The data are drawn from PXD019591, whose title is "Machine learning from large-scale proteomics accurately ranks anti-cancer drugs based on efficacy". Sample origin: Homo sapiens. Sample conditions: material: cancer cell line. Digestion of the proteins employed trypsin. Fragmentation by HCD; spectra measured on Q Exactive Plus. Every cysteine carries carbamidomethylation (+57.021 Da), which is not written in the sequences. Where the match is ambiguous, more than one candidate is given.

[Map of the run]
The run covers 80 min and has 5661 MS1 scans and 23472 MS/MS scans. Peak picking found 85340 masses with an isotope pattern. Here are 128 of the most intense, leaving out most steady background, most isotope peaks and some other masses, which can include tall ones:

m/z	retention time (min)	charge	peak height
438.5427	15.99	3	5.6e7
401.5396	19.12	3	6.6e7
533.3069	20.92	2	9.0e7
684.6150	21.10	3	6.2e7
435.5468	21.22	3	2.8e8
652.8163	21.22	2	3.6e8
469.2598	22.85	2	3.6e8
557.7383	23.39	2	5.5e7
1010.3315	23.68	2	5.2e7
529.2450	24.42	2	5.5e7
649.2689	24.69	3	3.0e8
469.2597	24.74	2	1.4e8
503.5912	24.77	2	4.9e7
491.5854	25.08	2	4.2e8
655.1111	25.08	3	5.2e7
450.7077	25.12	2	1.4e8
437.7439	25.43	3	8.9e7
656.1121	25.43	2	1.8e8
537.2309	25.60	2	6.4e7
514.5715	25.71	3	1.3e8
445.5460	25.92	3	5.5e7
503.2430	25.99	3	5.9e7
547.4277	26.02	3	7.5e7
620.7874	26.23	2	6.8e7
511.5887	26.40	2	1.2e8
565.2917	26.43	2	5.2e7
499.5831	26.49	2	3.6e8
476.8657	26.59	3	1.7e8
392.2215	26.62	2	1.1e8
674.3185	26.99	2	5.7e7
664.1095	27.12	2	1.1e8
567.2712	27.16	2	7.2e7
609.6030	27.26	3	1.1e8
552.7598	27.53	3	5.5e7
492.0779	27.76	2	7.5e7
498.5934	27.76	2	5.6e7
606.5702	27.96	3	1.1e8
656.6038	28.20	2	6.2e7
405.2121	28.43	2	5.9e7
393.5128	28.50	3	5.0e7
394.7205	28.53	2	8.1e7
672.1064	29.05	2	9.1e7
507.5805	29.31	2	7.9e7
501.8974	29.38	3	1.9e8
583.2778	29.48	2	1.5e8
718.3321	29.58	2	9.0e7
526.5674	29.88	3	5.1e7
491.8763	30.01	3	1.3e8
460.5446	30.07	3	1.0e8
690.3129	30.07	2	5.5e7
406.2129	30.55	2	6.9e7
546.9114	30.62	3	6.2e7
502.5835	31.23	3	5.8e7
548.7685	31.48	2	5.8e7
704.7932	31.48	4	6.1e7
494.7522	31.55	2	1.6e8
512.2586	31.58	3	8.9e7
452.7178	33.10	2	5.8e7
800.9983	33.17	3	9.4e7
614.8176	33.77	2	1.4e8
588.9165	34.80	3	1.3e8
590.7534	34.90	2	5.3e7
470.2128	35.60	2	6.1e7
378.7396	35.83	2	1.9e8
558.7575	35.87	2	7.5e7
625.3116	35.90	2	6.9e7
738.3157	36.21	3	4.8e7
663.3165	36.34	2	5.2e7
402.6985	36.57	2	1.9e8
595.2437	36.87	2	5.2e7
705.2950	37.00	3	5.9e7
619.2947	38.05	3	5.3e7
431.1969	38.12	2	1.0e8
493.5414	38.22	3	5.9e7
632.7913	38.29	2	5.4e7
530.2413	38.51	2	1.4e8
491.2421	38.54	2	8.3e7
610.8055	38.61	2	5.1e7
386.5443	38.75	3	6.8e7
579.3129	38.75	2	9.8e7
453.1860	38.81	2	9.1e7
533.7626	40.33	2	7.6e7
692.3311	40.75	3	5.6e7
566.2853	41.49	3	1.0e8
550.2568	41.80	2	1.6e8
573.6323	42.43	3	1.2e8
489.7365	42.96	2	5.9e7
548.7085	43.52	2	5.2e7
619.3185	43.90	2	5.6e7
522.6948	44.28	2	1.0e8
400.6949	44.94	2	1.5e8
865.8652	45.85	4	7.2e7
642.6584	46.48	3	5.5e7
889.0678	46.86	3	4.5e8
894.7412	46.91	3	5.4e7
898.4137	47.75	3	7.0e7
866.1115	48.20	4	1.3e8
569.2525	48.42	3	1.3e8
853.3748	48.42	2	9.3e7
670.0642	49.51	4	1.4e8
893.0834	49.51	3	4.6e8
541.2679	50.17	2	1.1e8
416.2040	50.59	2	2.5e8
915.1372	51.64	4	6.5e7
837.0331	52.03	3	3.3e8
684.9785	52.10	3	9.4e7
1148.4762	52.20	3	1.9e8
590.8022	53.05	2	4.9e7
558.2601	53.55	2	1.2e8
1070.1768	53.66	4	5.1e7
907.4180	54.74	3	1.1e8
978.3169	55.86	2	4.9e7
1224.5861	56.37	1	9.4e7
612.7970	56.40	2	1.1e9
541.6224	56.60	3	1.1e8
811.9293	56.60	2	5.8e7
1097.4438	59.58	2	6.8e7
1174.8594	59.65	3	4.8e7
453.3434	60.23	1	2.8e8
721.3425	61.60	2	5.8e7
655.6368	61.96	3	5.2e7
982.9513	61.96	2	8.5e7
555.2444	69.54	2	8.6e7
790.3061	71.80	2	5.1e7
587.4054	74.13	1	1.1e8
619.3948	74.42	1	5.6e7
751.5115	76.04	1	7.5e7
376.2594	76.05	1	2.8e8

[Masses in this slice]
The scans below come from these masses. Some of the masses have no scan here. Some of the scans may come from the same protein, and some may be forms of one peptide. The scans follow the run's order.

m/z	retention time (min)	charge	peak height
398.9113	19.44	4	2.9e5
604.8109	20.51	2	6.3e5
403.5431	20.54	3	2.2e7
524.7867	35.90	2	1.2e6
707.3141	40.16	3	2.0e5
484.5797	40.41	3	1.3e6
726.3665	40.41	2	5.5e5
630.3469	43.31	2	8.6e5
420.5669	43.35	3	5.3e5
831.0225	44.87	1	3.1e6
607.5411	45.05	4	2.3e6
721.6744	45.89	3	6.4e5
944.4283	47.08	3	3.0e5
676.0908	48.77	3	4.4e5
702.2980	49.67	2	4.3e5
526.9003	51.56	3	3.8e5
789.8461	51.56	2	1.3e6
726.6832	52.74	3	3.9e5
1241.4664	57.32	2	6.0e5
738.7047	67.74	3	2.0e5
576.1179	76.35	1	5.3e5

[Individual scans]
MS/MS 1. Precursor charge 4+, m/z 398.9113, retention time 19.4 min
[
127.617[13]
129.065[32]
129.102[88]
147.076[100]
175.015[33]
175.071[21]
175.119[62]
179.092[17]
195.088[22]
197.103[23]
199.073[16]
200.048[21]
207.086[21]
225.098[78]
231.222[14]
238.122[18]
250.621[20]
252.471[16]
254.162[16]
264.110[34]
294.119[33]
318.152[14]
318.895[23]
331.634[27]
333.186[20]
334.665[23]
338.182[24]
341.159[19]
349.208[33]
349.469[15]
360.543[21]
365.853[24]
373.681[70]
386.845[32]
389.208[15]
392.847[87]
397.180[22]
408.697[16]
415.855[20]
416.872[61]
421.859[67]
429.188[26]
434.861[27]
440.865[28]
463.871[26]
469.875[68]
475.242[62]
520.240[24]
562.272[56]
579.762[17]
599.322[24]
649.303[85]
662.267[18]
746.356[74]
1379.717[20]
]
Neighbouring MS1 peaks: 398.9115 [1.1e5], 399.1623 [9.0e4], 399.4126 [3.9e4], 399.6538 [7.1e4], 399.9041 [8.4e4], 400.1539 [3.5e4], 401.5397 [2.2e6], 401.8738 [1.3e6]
Best hit: SSGSHSHS[Phospho]PSSHYR
Chance of being right: 0.50
Alternative assignments: SSGSHS[Phospho]HSPSSHYR, probability 0.40; SSGS[Phospho]HSHSPSSHYR, probability 0.05
Positional isomers that this scan does not fully resolve.
Ion assignments for the leading candidate: a2 = 147.076; b2 = 175.071; y1 = 175.119; y3++ = 238.122; b7-H2O++ = 331.634; y2 = 338.182; y6++ = 373.681; y3 = 475.242; y9-H3PO4++ = 520.240; y4 = 562.272; y5 = 649.303; b7-H2O = 662.267; y6 = 746.356

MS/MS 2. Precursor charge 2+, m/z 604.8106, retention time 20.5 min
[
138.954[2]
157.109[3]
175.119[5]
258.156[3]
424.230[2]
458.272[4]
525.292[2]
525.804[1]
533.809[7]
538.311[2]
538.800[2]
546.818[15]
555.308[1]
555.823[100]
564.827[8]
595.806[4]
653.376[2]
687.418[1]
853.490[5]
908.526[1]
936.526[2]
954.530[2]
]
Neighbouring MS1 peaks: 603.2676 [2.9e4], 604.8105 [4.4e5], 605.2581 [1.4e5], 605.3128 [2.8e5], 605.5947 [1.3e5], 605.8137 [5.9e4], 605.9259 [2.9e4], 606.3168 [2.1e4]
Best hit: RTPS[Phospho]TKPSVR
Chance of being right: 0.95
Alternative assignments: none in contention
Ion assignments: y1-H2O = 157.109; y1 = 175.119; b2 = 258.156; b4-H3PO4 = 424.230; y4 = 458.272; precursor-H3PO4++ = 555.823; precursor-H2O++ = 595.806; b6-H3PO4 = 653.376; y6 = 687.418; y8-H3PO4 = 853.490; b9-H3PO4 = 936.526; y9-H3PO4 = 954.530

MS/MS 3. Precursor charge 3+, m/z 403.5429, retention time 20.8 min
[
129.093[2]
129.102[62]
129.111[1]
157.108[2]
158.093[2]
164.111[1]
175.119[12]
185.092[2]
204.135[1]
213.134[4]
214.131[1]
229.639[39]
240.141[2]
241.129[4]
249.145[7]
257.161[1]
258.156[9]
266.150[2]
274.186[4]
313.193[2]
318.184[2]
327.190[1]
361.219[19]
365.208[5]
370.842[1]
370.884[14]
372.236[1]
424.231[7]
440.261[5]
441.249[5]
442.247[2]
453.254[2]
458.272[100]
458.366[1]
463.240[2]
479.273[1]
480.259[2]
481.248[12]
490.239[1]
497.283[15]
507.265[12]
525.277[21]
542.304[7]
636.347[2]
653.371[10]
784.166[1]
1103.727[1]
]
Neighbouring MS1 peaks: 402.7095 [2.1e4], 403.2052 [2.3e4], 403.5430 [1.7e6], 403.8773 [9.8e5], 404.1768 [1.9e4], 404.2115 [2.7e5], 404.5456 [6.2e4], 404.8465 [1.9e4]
The same neutral mass as scan 2, in a different charge state and at about the same time. A modification may sit on another residue here, which would move the fragments between the two sites. Shared peaks include scan 2's b2, y1 and y4.
Best hit: RTPST[Phospho]KPSVR
Chance of being right: 0.55
Alternative assignments: RTPS[Phospho]TKPSVR, probability 0.40
Positional isomers that this scan does not fully resolve.
Ion assignments for the leading candidate: a1 = 129.111; y1-H2O = 157.108; y1-NH3 = 158.093; y1 = 175.119; internal PS = 185.092; y4++ = 229.639; b2-NH3 = 241.129; y2-NH3 = 257.161; b2 = 258.156; y2 = 274.186; b6-H3PO4++ = 327.190; y3 = 361.219; precursor-H3PO4+++ = 370.884; b4-H2O = 424.231; y4-H2O = 440.261; y4-NH3 = 441.249; y4 = 458.272; b5-H3PO4 = 525.277; b6-H3PO4 = 653.371

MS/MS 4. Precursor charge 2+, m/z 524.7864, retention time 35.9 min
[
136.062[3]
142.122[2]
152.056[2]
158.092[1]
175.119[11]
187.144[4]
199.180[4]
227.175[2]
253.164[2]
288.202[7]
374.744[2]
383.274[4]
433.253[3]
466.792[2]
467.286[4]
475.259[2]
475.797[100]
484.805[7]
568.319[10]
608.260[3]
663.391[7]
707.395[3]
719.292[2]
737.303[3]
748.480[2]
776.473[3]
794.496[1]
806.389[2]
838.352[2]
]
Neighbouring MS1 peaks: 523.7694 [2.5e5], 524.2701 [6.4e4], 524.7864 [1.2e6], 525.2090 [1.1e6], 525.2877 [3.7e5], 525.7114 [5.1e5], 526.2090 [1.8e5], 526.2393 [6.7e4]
Best hit: LLRPNS[Phospho]LR
Chance of being right: 0.98
Alternative assignments: none in contention
Ion assignments: y1-NH3 = 158.092; y1 = 175.119; a2 = 199.180; b2 = 227.175; y2 = 288.202; b3 = 383.274; precursor-H3PO4++ = 475.797; y5-H3PO4 = 568.319; b6-H3PO4 = 663.391; b7-H3PO4 = 776.473

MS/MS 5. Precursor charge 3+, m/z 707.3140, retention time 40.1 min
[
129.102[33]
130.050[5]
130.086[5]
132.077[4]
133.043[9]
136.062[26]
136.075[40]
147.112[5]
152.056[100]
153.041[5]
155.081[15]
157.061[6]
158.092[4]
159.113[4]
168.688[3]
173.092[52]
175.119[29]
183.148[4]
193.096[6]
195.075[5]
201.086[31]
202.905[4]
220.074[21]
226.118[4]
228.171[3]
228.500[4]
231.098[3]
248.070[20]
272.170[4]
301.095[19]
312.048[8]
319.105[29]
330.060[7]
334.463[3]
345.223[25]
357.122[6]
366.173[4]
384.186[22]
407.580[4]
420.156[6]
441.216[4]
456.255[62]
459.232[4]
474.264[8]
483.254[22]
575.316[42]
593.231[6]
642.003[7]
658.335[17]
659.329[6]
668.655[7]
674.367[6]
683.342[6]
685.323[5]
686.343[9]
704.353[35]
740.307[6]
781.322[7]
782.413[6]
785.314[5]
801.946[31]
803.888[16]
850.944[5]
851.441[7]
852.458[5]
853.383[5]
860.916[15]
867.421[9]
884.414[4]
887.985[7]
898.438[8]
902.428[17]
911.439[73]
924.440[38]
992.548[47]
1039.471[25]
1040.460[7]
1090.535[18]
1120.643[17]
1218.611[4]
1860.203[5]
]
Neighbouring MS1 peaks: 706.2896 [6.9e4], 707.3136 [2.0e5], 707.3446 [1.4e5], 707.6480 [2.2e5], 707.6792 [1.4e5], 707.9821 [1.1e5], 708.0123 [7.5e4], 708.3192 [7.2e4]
Best hit: AETNSRVS[Phospho]GVDGYETEGIR
Chance of being right: 0.60
Alternative assignments: AETNS[Phospho]RVSGVDGYETEGIR, probability 0.35
Positional isomers that this scan does not fully resolve.
Ion assignments for the leading candidate: Y immonium = 136.075; y1-NH3 = 158.092; a2 = 173.092; y1 = 175.119; b2 = 201.086; internal ET = 231.098; y3 = 345.223; y4-H2O = 456.255; internal TNSR = 459.232; y4 = 474.264; y5 = 575.316; y6-H2O = 686.343; y6 = 704.353; y15-H3PO4++ = 803.888; y16-H3PO4++ = 860.916; y7 = 867.421; b9-H3PO4 = 884.414; y17-H3PO4++ = 911.439; y8 = 924.440; y9 = 1039.471

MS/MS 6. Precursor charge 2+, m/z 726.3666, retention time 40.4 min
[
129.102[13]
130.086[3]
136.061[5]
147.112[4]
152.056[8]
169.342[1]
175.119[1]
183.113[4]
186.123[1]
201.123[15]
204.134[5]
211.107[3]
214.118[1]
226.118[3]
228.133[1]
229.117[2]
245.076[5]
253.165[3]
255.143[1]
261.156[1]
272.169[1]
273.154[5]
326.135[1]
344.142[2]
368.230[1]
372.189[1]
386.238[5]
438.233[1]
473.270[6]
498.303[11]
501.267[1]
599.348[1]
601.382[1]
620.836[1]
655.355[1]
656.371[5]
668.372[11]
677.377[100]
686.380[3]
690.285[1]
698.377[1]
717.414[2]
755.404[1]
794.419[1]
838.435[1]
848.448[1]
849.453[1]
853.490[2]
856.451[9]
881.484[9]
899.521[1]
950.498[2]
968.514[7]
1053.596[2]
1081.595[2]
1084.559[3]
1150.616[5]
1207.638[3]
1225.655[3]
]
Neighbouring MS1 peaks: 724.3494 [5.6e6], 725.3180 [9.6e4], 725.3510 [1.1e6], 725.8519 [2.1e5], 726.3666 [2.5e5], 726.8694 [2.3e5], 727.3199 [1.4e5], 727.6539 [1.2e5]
Best hit: LRLDTGPQSLS[Phospho]GK
Chance of being right: 0.99
Alternative assignments: none in contention
Ion assignments: y1-H2O = 129.102; y1-NH3 = 130.086; y1 = 147.112; internal SL-H2O = 183.113; y2-H2O = 186.123; internal SL = 201.123; y2 = 204.134; internal PQ = 226.118; internal LD = 229.117; b2-NH3 = 253.165; y3-H3PO4 = 273.154; y4-H3PO4 = 386.238; y5-H3PO4 = 473.270; b4 = 498.303; b5 = 599.348; y12-H3PO4++ = 620.836; b6 = 656.371; precursor-H3PO4++ = 677.377; y7-H3PO4 = 698.377; y8-H3PO4 = 755.404; a8 = 853.490; y9-H3PO4 = 856.451; b8 = 881.484; b9-H2O = 950.498; b9 = 968.514; a10 = 1053.596; b10 = 1081.595; y11-H3PO4 = 1084.559; b11-H3PO4 = 1150.616; b12-H3PO4 = 1207.638

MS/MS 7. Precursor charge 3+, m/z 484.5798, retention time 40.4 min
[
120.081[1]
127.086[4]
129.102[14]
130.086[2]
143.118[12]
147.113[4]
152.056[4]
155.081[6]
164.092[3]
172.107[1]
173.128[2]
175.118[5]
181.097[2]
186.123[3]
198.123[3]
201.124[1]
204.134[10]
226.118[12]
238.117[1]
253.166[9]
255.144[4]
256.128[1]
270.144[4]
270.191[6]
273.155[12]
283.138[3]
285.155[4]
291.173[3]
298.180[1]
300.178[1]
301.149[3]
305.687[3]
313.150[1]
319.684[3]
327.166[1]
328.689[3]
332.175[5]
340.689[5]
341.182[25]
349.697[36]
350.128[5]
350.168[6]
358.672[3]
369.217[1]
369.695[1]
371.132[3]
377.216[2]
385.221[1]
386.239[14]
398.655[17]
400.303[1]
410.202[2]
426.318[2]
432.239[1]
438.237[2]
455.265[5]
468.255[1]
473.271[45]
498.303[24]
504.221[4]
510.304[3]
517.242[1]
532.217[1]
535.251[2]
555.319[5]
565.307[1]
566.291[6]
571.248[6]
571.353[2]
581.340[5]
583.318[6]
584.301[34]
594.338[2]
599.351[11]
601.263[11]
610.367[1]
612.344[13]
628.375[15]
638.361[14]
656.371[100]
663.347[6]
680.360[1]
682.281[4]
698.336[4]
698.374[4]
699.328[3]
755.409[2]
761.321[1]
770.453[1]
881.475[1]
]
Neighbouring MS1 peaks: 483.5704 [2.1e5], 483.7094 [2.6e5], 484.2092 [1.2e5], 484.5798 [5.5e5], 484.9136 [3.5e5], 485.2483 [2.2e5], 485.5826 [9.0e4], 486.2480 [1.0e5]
The same neutral mass as scan 6, in a different charge state and at about the same time. The peaks in common include scan 6's b4, b5, b6, b8, y1 and y2.
Best hit: LRLDTGPQSLS[Phospho]GK
Chance of being right: 0.99
Alternative assignments: none in contention
Ion assignments: b2-NH3++ = 127.086; y1-H2O = 129.102; y1-NH3 = 130.086; y1 = 147.113; internal GP = 155.081; internal SL-CO = 173.128; y2-H2O = 186.123; internal PQ-CO = 198.123; internal SL = 201.124; y2 = 204.134; internal PQ = 226.118; internal TGP-H2O = 238.117; b2-NH3 = 253.166; internal TGP = 256.128; b2 = 270.191; y3-H3PO4 = 273.155; internal GPQ = 283.138; b5-H2O++ = 291.173; b5++ = 300.178; internal PQS = 313.150; b6-H2O++ = 319.684; b6++ = 328.689; y7-H3PO4++ = 349.697; y3 = 371.132; b7++ = 377.216; internal RLD = 385.221; y4-H3PO4 = 386.239; b8-H2O++ = 432.239; y5-H3PO4 = 473.271; b4 = 498.303; y5 = 571.248; a5 = 571.353; b5-H2O = 581.340; b5 = 599.351; a6 = 628.375; b6-H2O = 638.361; b6 = 656.371; y6-NH3 = 682.281; y8-H3PO4 = 755.409; b8 = 881.475

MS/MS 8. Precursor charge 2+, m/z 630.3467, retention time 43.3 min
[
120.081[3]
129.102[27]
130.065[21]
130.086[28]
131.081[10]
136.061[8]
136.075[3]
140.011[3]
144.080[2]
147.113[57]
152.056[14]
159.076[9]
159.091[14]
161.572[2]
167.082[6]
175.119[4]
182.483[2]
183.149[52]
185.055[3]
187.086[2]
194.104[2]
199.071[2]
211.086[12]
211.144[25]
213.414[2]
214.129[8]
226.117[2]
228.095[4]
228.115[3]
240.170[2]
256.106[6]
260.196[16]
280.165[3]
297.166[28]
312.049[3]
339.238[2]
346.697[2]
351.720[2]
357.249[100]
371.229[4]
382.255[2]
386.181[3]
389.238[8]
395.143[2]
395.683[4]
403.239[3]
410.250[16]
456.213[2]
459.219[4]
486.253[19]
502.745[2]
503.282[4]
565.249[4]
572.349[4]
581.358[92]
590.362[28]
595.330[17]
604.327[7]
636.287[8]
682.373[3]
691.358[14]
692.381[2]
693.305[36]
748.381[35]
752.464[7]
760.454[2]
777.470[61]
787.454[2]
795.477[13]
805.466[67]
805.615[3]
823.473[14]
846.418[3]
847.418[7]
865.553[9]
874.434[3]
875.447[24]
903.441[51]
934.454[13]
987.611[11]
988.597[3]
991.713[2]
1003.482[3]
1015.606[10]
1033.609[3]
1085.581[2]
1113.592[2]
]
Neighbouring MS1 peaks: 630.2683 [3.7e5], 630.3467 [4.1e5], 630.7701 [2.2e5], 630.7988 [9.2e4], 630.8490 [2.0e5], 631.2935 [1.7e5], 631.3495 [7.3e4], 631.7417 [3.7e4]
Best hit: RGT[Phospho]IGAGPIPIK
Chance of being right: 0.99
Alternative assignments: none in contention
Ion assignments: y1-H2O = 129.102; y1-NH3 = 130.086; y1 = 147.113; internal PI-CO = 183.149; internal PI = 211.144; b2 = 214.129; internal AGP = 226.117; y2 = 260.196; b3-H3PO4 = 297.166; y3-H2O = 339.238; b8-H3PO4++ = 346.697; y3 = 357.249; b3 = 395.143; b8++ = 395.683; b9-H3PO4++ = 403.239; b4-H3PO4 = 410.250; b5 = 565.249; precursor-H3PO4++ = 581.358; b7-H3PO4 = 595.330; b6 = 636.287; b8-H3PO4 = 692.381; b7 = 693.305; y8 = 752.464; b9-H3PO4 = 805.466; y9 = 865.553; a9 = 875.447; b9 = 903.441; b11-H3PO4 = 1015.606; y11-H2O = 1085.581

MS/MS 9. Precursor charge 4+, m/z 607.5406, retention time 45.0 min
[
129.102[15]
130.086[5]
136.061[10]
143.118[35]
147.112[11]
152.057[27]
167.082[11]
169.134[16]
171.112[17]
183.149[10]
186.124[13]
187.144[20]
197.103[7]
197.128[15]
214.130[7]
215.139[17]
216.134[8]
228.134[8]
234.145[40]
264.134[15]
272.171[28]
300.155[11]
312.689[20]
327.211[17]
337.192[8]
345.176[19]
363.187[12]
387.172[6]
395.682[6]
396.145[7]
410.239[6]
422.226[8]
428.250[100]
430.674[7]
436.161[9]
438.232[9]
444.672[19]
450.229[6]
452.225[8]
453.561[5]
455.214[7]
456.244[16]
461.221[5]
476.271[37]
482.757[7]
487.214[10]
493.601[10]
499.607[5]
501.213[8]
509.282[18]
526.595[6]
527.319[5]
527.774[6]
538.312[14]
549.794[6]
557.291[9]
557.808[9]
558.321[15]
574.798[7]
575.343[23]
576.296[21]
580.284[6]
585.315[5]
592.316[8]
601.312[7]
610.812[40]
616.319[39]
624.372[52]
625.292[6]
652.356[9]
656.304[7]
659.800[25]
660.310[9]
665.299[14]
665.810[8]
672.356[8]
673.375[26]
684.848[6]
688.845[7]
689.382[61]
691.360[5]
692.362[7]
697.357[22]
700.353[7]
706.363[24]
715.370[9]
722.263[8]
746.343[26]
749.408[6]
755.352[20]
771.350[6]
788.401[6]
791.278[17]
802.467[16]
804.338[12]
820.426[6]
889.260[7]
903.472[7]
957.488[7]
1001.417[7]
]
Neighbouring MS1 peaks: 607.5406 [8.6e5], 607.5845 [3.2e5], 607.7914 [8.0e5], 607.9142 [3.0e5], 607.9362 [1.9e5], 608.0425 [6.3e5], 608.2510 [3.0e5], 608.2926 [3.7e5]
Best hit: GRLPNNSS[Phospho]RPST[Phospho]PTINVLESK
Chance of being right: 0.45
Alternative assignments: GRLPNNS[Phospho]SRPST[Phospho]PTINVLESK, probability 0.40
Positional isomers that this scan does not fully resolve.
Ion assignments for the leading candidate: y1-H2O = 129.102; y1-NH3 = 130.086; y1 = 147.112; b2-NH3 = 197.103; b2 = 214.130; y2-H2O = 216.134; y2 = 234.145; b3 = 327.211; y3-H2O = 345.176; y3 = 363.187; internal TINV = 428.250; internal NVLE = 456.244; y4 = 476.271; b9-H3PO4++ = 482.757; b5 = 538.312; y5-NH3 = 558.321; b11-H3PO4++ = 574.798; y5 = 575.343; b6 = 652.356; b12-H3PO4++ = 665.299; y6-NH3 = 672.356; y6 = 689.382; y7 = 802.467; b14-H2O++ = 804.338

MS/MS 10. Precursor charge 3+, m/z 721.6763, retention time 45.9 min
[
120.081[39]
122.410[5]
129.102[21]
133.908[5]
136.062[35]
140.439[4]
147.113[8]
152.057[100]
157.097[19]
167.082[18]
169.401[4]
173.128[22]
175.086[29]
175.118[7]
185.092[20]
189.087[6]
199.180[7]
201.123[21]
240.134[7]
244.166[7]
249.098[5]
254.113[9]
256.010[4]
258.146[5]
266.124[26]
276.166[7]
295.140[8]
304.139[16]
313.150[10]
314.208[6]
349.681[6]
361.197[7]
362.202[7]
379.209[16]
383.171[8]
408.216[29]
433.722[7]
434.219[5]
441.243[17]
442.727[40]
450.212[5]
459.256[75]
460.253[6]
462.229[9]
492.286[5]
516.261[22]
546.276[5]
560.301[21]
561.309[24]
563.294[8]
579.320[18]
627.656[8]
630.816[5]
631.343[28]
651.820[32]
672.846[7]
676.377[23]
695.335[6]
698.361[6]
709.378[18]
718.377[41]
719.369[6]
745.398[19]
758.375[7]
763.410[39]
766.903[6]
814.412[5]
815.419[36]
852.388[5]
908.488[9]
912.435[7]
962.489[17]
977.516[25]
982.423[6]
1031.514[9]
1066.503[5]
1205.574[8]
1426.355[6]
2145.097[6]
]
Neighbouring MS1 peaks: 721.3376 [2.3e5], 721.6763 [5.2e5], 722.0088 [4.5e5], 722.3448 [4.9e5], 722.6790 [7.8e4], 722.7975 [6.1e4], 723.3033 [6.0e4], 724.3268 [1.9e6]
Best hit: SPHQLLSPSSFS[Phospho]PSATPSQK
Chance of being right: 0.99
Alternative assignments: none in contention
Ion assignments: F immonium = 120.081; y1-H2O = 129.102; y1 = 147.113; a2 = 157.097; b2-H2O = 167.082; internal LS-CO = 173.128; b2 = 185.092; internal LS = 201.123; y2-NH3 = 258.146; internal HQ = 266.124; internal PSQ-H2O = 295.140; b3-H2O = 304.139; internal PSQ = 313.150; internal LLS = 314.208; y3 = 362.202; internal HQL = 379.209; y8++ = 408.216; y4-H2O = 441.243; y9-H3PO4++ = 442.727; b4 = 450.212; y4 = 459.256; y10-H3PO4++ = 516.261; y5 = 560.301; b5 = 563.294; y6 = 631.343; y13-H3PO4++ = 651.820; b6 = 676.377; y14-H3PO4++ = 695.335; y7 = 718.377; b7-H2O = 745.398; b7 = 763.410; y8 = 815.419; y17-H2O++ = 912.435; y9 = 982.423; y10-H3PO4 = 1031.514; y12-H3PO4 = 1205.574

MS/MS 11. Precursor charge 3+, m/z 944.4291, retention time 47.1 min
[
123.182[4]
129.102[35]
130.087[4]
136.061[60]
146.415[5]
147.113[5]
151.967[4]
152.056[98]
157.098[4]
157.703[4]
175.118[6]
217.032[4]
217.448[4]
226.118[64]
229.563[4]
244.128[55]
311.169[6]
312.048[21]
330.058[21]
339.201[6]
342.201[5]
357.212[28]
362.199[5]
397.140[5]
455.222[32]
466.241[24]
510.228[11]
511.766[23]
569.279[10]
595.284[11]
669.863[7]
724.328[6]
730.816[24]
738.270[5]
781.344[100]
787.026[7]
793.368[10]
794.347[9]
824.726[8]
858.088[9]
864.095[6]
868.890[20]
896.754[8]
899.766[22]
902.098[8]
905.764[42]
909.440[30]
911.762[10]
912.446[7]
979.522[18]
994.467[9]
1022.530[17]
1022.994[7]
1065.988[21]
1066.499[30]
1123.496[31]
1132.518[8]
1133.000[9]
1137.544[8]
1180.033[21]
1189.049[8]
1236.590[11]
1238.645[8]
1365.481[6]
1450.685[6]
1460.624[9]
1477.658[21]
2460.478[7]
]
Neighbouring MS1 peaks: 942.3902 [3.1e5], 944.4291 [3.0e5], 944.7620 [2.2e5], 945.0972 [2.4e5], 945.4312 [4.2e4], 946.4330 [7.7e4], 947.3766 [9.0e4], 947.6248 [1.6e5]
Best hit: GSVILDSGHLSTASS[Phospho]SDDLKGEEGSFR
Chance of being right: 0.30
Alternative assignments: GSVILDSGHLSTAS[Phospho]SSDDLKGEEGSFR, probability 0.30; GSVILDSGHLSTASSS[Phospho]DDLKGEEGSFR, probability 0.30
Positional isomers that this scan does not fully resolve.
Ion assignments for the leading candidate: y1 = 175.118; b3-H2O = 226.118; b3 = 244.128; b4-H2O = 339.201; internal ILD = 342.201; b4 = 357.212; y8++ = 455.222; y4 = 466.241; y9++ = 511.766; y10++ = 569.279; y5 = 595.284; y6 = 724.328; y7 = 781.344; y8 = 909.440; precursor-H3PO4+++ = 911.762; b10 = 979.522; y9 = 1022.530; y22-H3PO4++ = 1132.518; y10 = 1137.544; y23-H3PO4++ = 1189.049; b13 = 1238.645

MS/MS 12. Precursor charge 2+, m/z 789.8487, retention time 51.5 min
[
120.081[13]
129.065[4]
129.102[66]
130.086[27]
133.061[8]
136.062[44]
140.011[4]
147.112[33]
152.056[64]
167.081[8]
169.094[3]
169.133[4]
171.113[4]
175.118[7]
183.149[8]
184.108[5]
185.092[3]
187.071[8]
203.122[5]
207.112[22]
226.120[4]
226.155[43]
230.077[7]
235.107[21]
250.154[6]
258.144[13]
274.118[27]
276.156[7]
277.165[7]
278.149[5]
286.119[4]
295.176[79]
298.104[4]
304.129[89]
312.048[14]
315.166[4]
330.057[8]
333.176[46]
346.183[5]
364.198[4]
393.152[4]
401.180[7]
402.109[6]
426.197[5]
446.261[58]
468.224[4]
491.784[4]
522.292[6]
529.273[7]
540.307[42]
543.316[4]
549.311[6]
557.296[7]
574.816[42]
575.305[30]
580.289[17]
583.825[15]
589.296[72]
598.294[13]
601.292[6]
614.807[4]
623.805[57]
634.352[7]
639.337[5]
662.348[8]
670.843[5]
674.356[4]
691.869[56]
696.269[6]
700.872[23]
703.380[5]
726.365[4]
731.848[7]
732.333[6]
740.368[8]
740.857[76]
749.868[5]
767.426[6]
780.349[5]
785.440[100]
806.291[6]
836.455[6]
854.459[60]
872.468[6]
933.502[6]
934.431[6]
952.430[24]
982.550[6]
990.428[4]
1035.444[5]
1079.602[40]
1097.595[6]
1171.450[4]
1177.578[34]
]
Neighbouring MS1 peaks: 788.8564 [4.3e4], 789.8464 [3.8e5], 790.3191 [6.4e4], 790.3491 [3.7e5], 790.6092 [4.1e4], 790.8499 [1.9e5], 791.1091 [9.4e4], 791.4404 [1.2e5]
Best hit: SFS[Phospho]PKS[Phospho]PLELGEK
Chance of being right: 0.98
Alternative assignments: none in contention
Ion assignments: F immonium = 120.081; y1-H2O = 129.102; y1-NH3 = 130.086; y1 = 147.112; internal LG = 171.113; internal GE = 187.071; a2 = 207.112; internal PK = 226.155; b2 = 235.107; y2-H2O = 258.144; y2 = 276.156; b3-H3PO4 = 304.129; y3-H2O = 315.166; y3 = 333.176; internal S[Phospho]PK = 393.152; b4-H3PO4 = 401.180; b3 = 402.109; y4 = 446.261; y9-H3PO4++ = 491.784; b5-H3PO4 = 529.273; y10-H3PO4++ = 540.307; y5-H2O = 557.296; y5 = 575.305; y10-H2O++ = 580.289; y10++ = 589.296; y11-H3PO4++ = 623.805; internal PLELGE = 639.337; b6-H3PO4 = 696.269; internal PKS[Phospho]PLE = 732.333; precursor-H3PO4++ = 740.857; y7-H2O = 767.426; y7 = 785.440; y8-H3PO4 = 854.459; y8-H2O = 934.431; y8 = 952.430; y9-H3PO4 = 982.550; b9-H3PO4 = 1035.444; y10-H3PO4 = 1079.602; y10 = 1177.578

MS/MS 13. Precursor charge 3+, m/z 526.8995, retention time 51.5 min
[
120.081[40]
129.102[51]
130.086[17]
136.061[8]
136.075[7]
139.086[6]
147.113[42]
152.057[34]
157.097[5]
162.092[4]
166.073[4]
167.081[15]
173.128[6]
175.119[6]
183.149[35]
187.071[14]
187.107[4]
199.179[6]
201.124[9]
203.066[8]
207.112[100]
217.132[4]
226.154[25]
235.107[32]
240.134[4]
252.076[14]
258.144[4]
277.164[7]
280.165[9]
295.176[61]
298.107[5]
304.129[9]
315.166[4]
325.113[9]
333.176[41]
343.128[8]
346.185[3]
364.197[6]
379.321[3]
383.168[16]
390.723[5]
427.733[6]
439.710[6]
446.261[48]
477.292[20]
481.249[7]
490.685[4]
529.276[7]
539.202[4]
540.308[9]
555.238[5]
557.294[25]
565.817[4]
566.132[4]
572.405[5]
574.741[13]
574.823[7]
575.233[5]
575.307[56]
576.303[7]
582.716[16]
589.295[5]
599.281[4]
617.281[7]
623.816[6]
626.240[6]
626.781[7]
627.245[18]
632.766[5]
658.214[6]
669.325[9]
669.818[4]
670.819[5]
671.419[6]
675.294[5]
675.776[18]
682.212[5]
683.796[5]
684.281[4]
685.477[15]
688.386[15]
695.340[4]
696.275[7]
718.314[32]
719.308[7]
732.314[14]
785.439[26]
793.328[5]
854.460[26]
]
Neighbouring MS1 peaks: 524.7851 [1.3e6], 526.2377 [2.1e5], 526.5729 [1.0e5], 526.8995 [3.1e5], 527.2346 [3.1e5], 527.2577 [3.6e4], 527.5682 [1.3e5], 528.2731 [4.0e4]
The same neutral mass as scan 12, in a different charge state and at about the same time. Recurring here: scan 12's b2, y1, y3, y4, y5, y7 and y10++.
Best hit: SFS[Phospho]PKS[Phospho]PLELGEK
Chance of being right: 0.98
Alternative assignments: none in contention
Ion assignments: F immonium = 120.081; y1-H2O = 129.102; y1-NH3 = 130.086; y1 = 147.113; internal GE = 187.071; a2 = 207.112; internal PK = 226.154; b2 = 235.107; y2-H2O = 258.144; b3-H3PO4 = 304.129; y3-H2O = 315.166; y3 = 333.176; y8-H3PO4++ = 427.733; y4 = 446.261; b5-H3PO4 = 529.276; y10-H3PO4++ = 540.308; y5-H2O = 557.294; y5 = 575.307; y10++ = 589.295; y6 = 688.386; b6-H3PO4 = 696.275; y7 = 785.439; b7-H3PO4 = 793.328; y8-H3PO4 = 854.460

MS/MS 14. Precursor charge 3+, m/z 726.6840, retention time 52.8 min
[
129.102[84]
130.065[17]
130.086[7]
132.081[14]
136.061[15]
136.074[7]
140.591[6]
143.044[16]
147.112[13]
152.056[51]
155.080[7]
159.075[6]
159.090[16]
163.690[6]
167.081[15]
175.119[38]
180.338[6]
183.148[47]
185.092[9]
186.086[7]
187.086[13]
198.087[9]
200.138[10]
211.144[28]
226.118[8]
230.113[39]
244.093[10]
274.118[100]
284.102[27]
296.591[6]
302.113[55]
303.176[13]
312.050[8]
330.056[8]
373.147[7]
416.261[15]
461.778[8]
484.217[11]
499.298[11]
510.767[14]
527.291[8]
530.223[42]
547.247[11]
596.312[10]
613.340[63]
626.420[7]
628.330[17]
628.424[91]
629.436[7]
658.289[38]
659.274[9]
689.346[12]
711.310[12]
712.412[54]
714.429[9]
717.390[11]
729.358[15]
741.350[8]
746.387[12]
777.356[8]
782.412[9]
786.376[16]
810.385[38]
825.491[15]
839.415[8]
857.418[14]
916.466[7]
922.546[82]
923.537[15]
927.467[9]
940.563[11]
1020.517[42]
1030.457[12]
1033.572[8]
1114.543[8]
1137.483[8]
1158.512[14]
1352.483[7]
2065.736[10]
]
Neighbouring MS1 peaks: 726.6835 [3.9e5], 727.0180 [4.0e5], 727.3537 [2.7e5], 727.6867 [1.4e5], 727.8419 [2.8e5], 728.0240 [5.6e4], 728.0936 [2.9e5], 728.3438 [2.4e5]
Best hit: DWAKPGPYDQPLVNT[Phospho]LQR
Chance of being right: 0.99
Alternative assignments: none in contention
Ion assignments: Y immonium = 136.074; internal PG = 155.080; W immonium = 159.090; y1 = 175.119; internal PL-CO = 183.148; internal AK = 200.138; internal PL = 211.144; internal QP = 226.118; internal DQ = 244.093; a2 = 274.118; b2-H2O = 284.102; b2 = 302.113; y2 = 303.176; b3 = 373.147; y3 = 416.261; y8-H3PO4++ = 461.778; b4-NH3 = 484.217; y4-H3PO4 = 499.298; y8++ = 510.767; internal PGPYD = 530.223; y5-H3PO4 = 613.340; y5 = 711.310; y6-H3PO4 = 712.412; y6 = 810.385; y7-H3PO4 = 825.491; y14++ = 839.415; y8-H3PO4 = 922.546; y8 = 1020.517; b9 = 1030.457; b10 = 1158.512

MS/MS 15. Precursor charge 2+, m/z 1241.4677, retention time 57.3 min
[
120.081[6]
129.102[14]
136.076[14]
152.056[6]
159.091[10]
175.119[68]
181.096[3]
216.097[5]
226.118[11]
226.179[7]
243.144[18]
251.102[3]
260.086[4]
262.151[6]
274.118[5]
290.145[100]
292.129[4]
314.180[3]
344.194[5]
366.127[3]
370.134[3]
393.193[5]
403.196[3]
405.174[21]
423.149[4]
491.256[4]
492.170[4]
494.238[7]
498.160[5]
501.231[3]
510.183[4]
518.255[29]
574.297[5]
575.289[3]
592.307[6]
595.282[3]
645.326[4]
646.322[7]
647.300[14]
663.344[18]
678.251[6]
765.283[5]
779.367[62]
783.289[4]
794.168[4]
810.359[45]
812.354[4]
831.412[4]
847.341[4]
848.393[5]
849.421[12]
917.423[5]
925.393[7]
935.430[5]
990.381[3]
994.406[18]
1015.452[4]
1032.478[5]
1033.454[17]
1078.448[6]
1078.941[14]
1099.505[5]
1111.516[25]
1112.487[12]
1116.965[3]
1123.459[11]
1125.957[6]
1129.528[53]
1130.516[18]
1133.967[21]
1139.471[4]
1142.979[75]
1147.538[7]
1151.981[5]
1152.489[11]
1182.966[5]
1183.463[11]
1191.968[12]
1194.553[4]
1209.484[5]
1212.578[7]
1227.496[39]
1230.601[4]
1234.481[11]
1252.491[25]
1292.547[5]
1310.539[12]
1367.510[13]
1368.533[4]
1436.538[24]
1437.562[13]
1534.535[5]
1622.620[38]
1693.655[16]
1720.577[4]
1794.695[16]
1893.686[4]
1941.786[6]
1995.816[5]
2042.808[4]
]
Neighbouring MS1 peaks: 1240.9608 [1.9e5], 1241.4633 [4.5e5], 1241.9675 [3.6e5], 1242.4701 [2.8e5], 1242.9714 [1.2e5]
Best hit: GSDYSWSYQT[Phospho]PPSS[Phospho]PSTTMSR
Chance of being right: 0.90
Alternative assignments: none in contention
Ion assignments: Y immonium = 136.076; W immonium = 159.091; y1 = 175.119; b3 = 260.086; y2 = 262.151; internal SDY = 366.127; y3 = 393.193; b4 = 423.149; b5-H2O = 492.170; y4 = 494.238; b5 = 510.183; y5 = 595.282; b6-H2O = 678.251; b7-H2O = 765.283; y7 = 779.367; b7 = 783.289; y8-H3PO4 = 848.393; y9-H3PO4 = 935.430; y10-H3PO4 = 1032.478; y11-H3PO4 = 1129.528; y11-H2O = 1209.484; y11 = 1227.496; y12-H3PO4 = 1310.539

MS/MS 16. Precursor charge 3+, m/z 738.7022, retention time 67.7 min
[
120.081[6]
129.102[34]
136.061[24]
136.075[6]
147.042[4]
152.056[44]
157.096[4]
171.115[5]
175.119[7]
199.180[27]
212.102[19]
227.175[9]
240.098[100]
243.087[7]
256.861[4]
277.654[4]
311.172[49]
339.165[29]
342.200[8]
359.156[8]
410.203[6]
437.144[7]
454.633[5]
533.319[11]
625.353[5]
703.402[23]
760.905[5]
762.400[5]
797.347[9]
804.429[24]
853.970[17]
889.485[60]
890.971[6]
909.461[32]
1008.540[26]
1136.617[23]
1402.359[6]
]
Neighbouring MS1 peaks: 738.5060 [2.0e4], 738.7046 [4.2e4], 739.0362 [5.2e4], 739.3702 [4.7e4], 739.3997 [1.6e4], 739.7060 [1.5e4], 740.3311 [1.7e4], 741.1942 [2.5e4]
Best hit: [Acetyl]-AS[Phospho]GVAVSDGVIKVFNDMKVR
Chance of being right: 0.99
Alternative assignments: none in contention
Ion assignments: F immonium = 120.081; internal GV-CO = 129.102; internal GV = 157.096; internal VA = 171.115; y1 = 175.119; b3-H3PO4 = 240.098; b4-H3PO4 = 339.165; internal VSDG = 359.156; b5-H3PO4 = 410.203; b4 = 437.144; y4 = 533.319; y10++ = 625.353; y12++ = 703.402; y13++ = 760.905; y6 = 762.400; y14++ = 804.429; y15++ = 853.970; y16++ = 889.485; y7 = 909.461; y8 = 1008.540; y9 = 1136.617

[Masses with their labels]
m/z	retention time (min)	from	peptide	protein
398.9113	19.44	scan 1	SSGSHSHS[Phospho]PSSHYR (site uncertain)	MTSS1
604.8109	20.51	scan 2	RTPS[Phospho]TKPSVR	MTSS1
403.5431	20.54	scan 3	RTPST[Phospho]KPSVR (site uncertain)	MTSS1
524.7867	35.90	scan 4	LLRPNS[Phospho]LR	MADD
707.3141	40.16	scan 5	AETNSRVS[Phospho]GVDGYETEGIR (site uncertain)	MCM6
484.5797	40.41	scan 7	LRLDTGPQSLS[Phospho]GK	GTF2F1
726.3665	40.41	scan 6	LRLDTGPQSLS[Phospho]GK	GTF2F1
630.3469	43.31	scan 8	RGT[Phospho]IGAGPIPIK	MTSS1
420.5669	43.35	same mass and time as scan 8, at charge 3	RGT[Phospho]IGAGPIPIK	MTSS1
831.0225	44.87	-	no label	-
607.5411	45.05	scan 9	GRLPNNSS[Phospho]RPST[Phospho]PTINVLESK (site uncertain)	EZH2
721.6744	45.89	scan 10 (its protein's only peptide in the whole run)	SPHQLLSPSSFS[Phospho]PSATPSQK	POLA2 (rests on one peptide)
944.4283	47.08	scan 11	GSVILDSGHLSTASS[Phospho]SDDLKGEEGSFR (site uncertain)	MYO18A
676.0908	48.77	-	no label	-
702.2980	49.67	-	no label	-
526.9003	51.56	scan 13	SFS[Phospho]PKS[Phospho]PLELGEK	NAB2
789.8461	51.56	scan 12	SFS[Phospho]PKS[Phospho]PLELGEK	NAB2
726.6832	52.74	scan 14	DWAKPGPYDQPLVNT[Phospho]LQR	MTSS1
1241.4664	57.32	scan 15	GSDYSWSYQT[Phospho]PPSS[Phospho]PSTTMSR	MTSS1
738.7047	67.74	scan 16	[Acetyl]-AS[Phospho]GVAVSDGVIKVFNDMKVR	CFL1
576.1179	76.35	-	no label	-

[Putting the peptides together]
- Scans 1, 2, 3, 8, 14 and 15: 5 peptides of Protein MTSS 1 (MTSS1, O43312). These scans cover residues 249-269, 287-300, 411-428 and 591-612 of its 755 residues.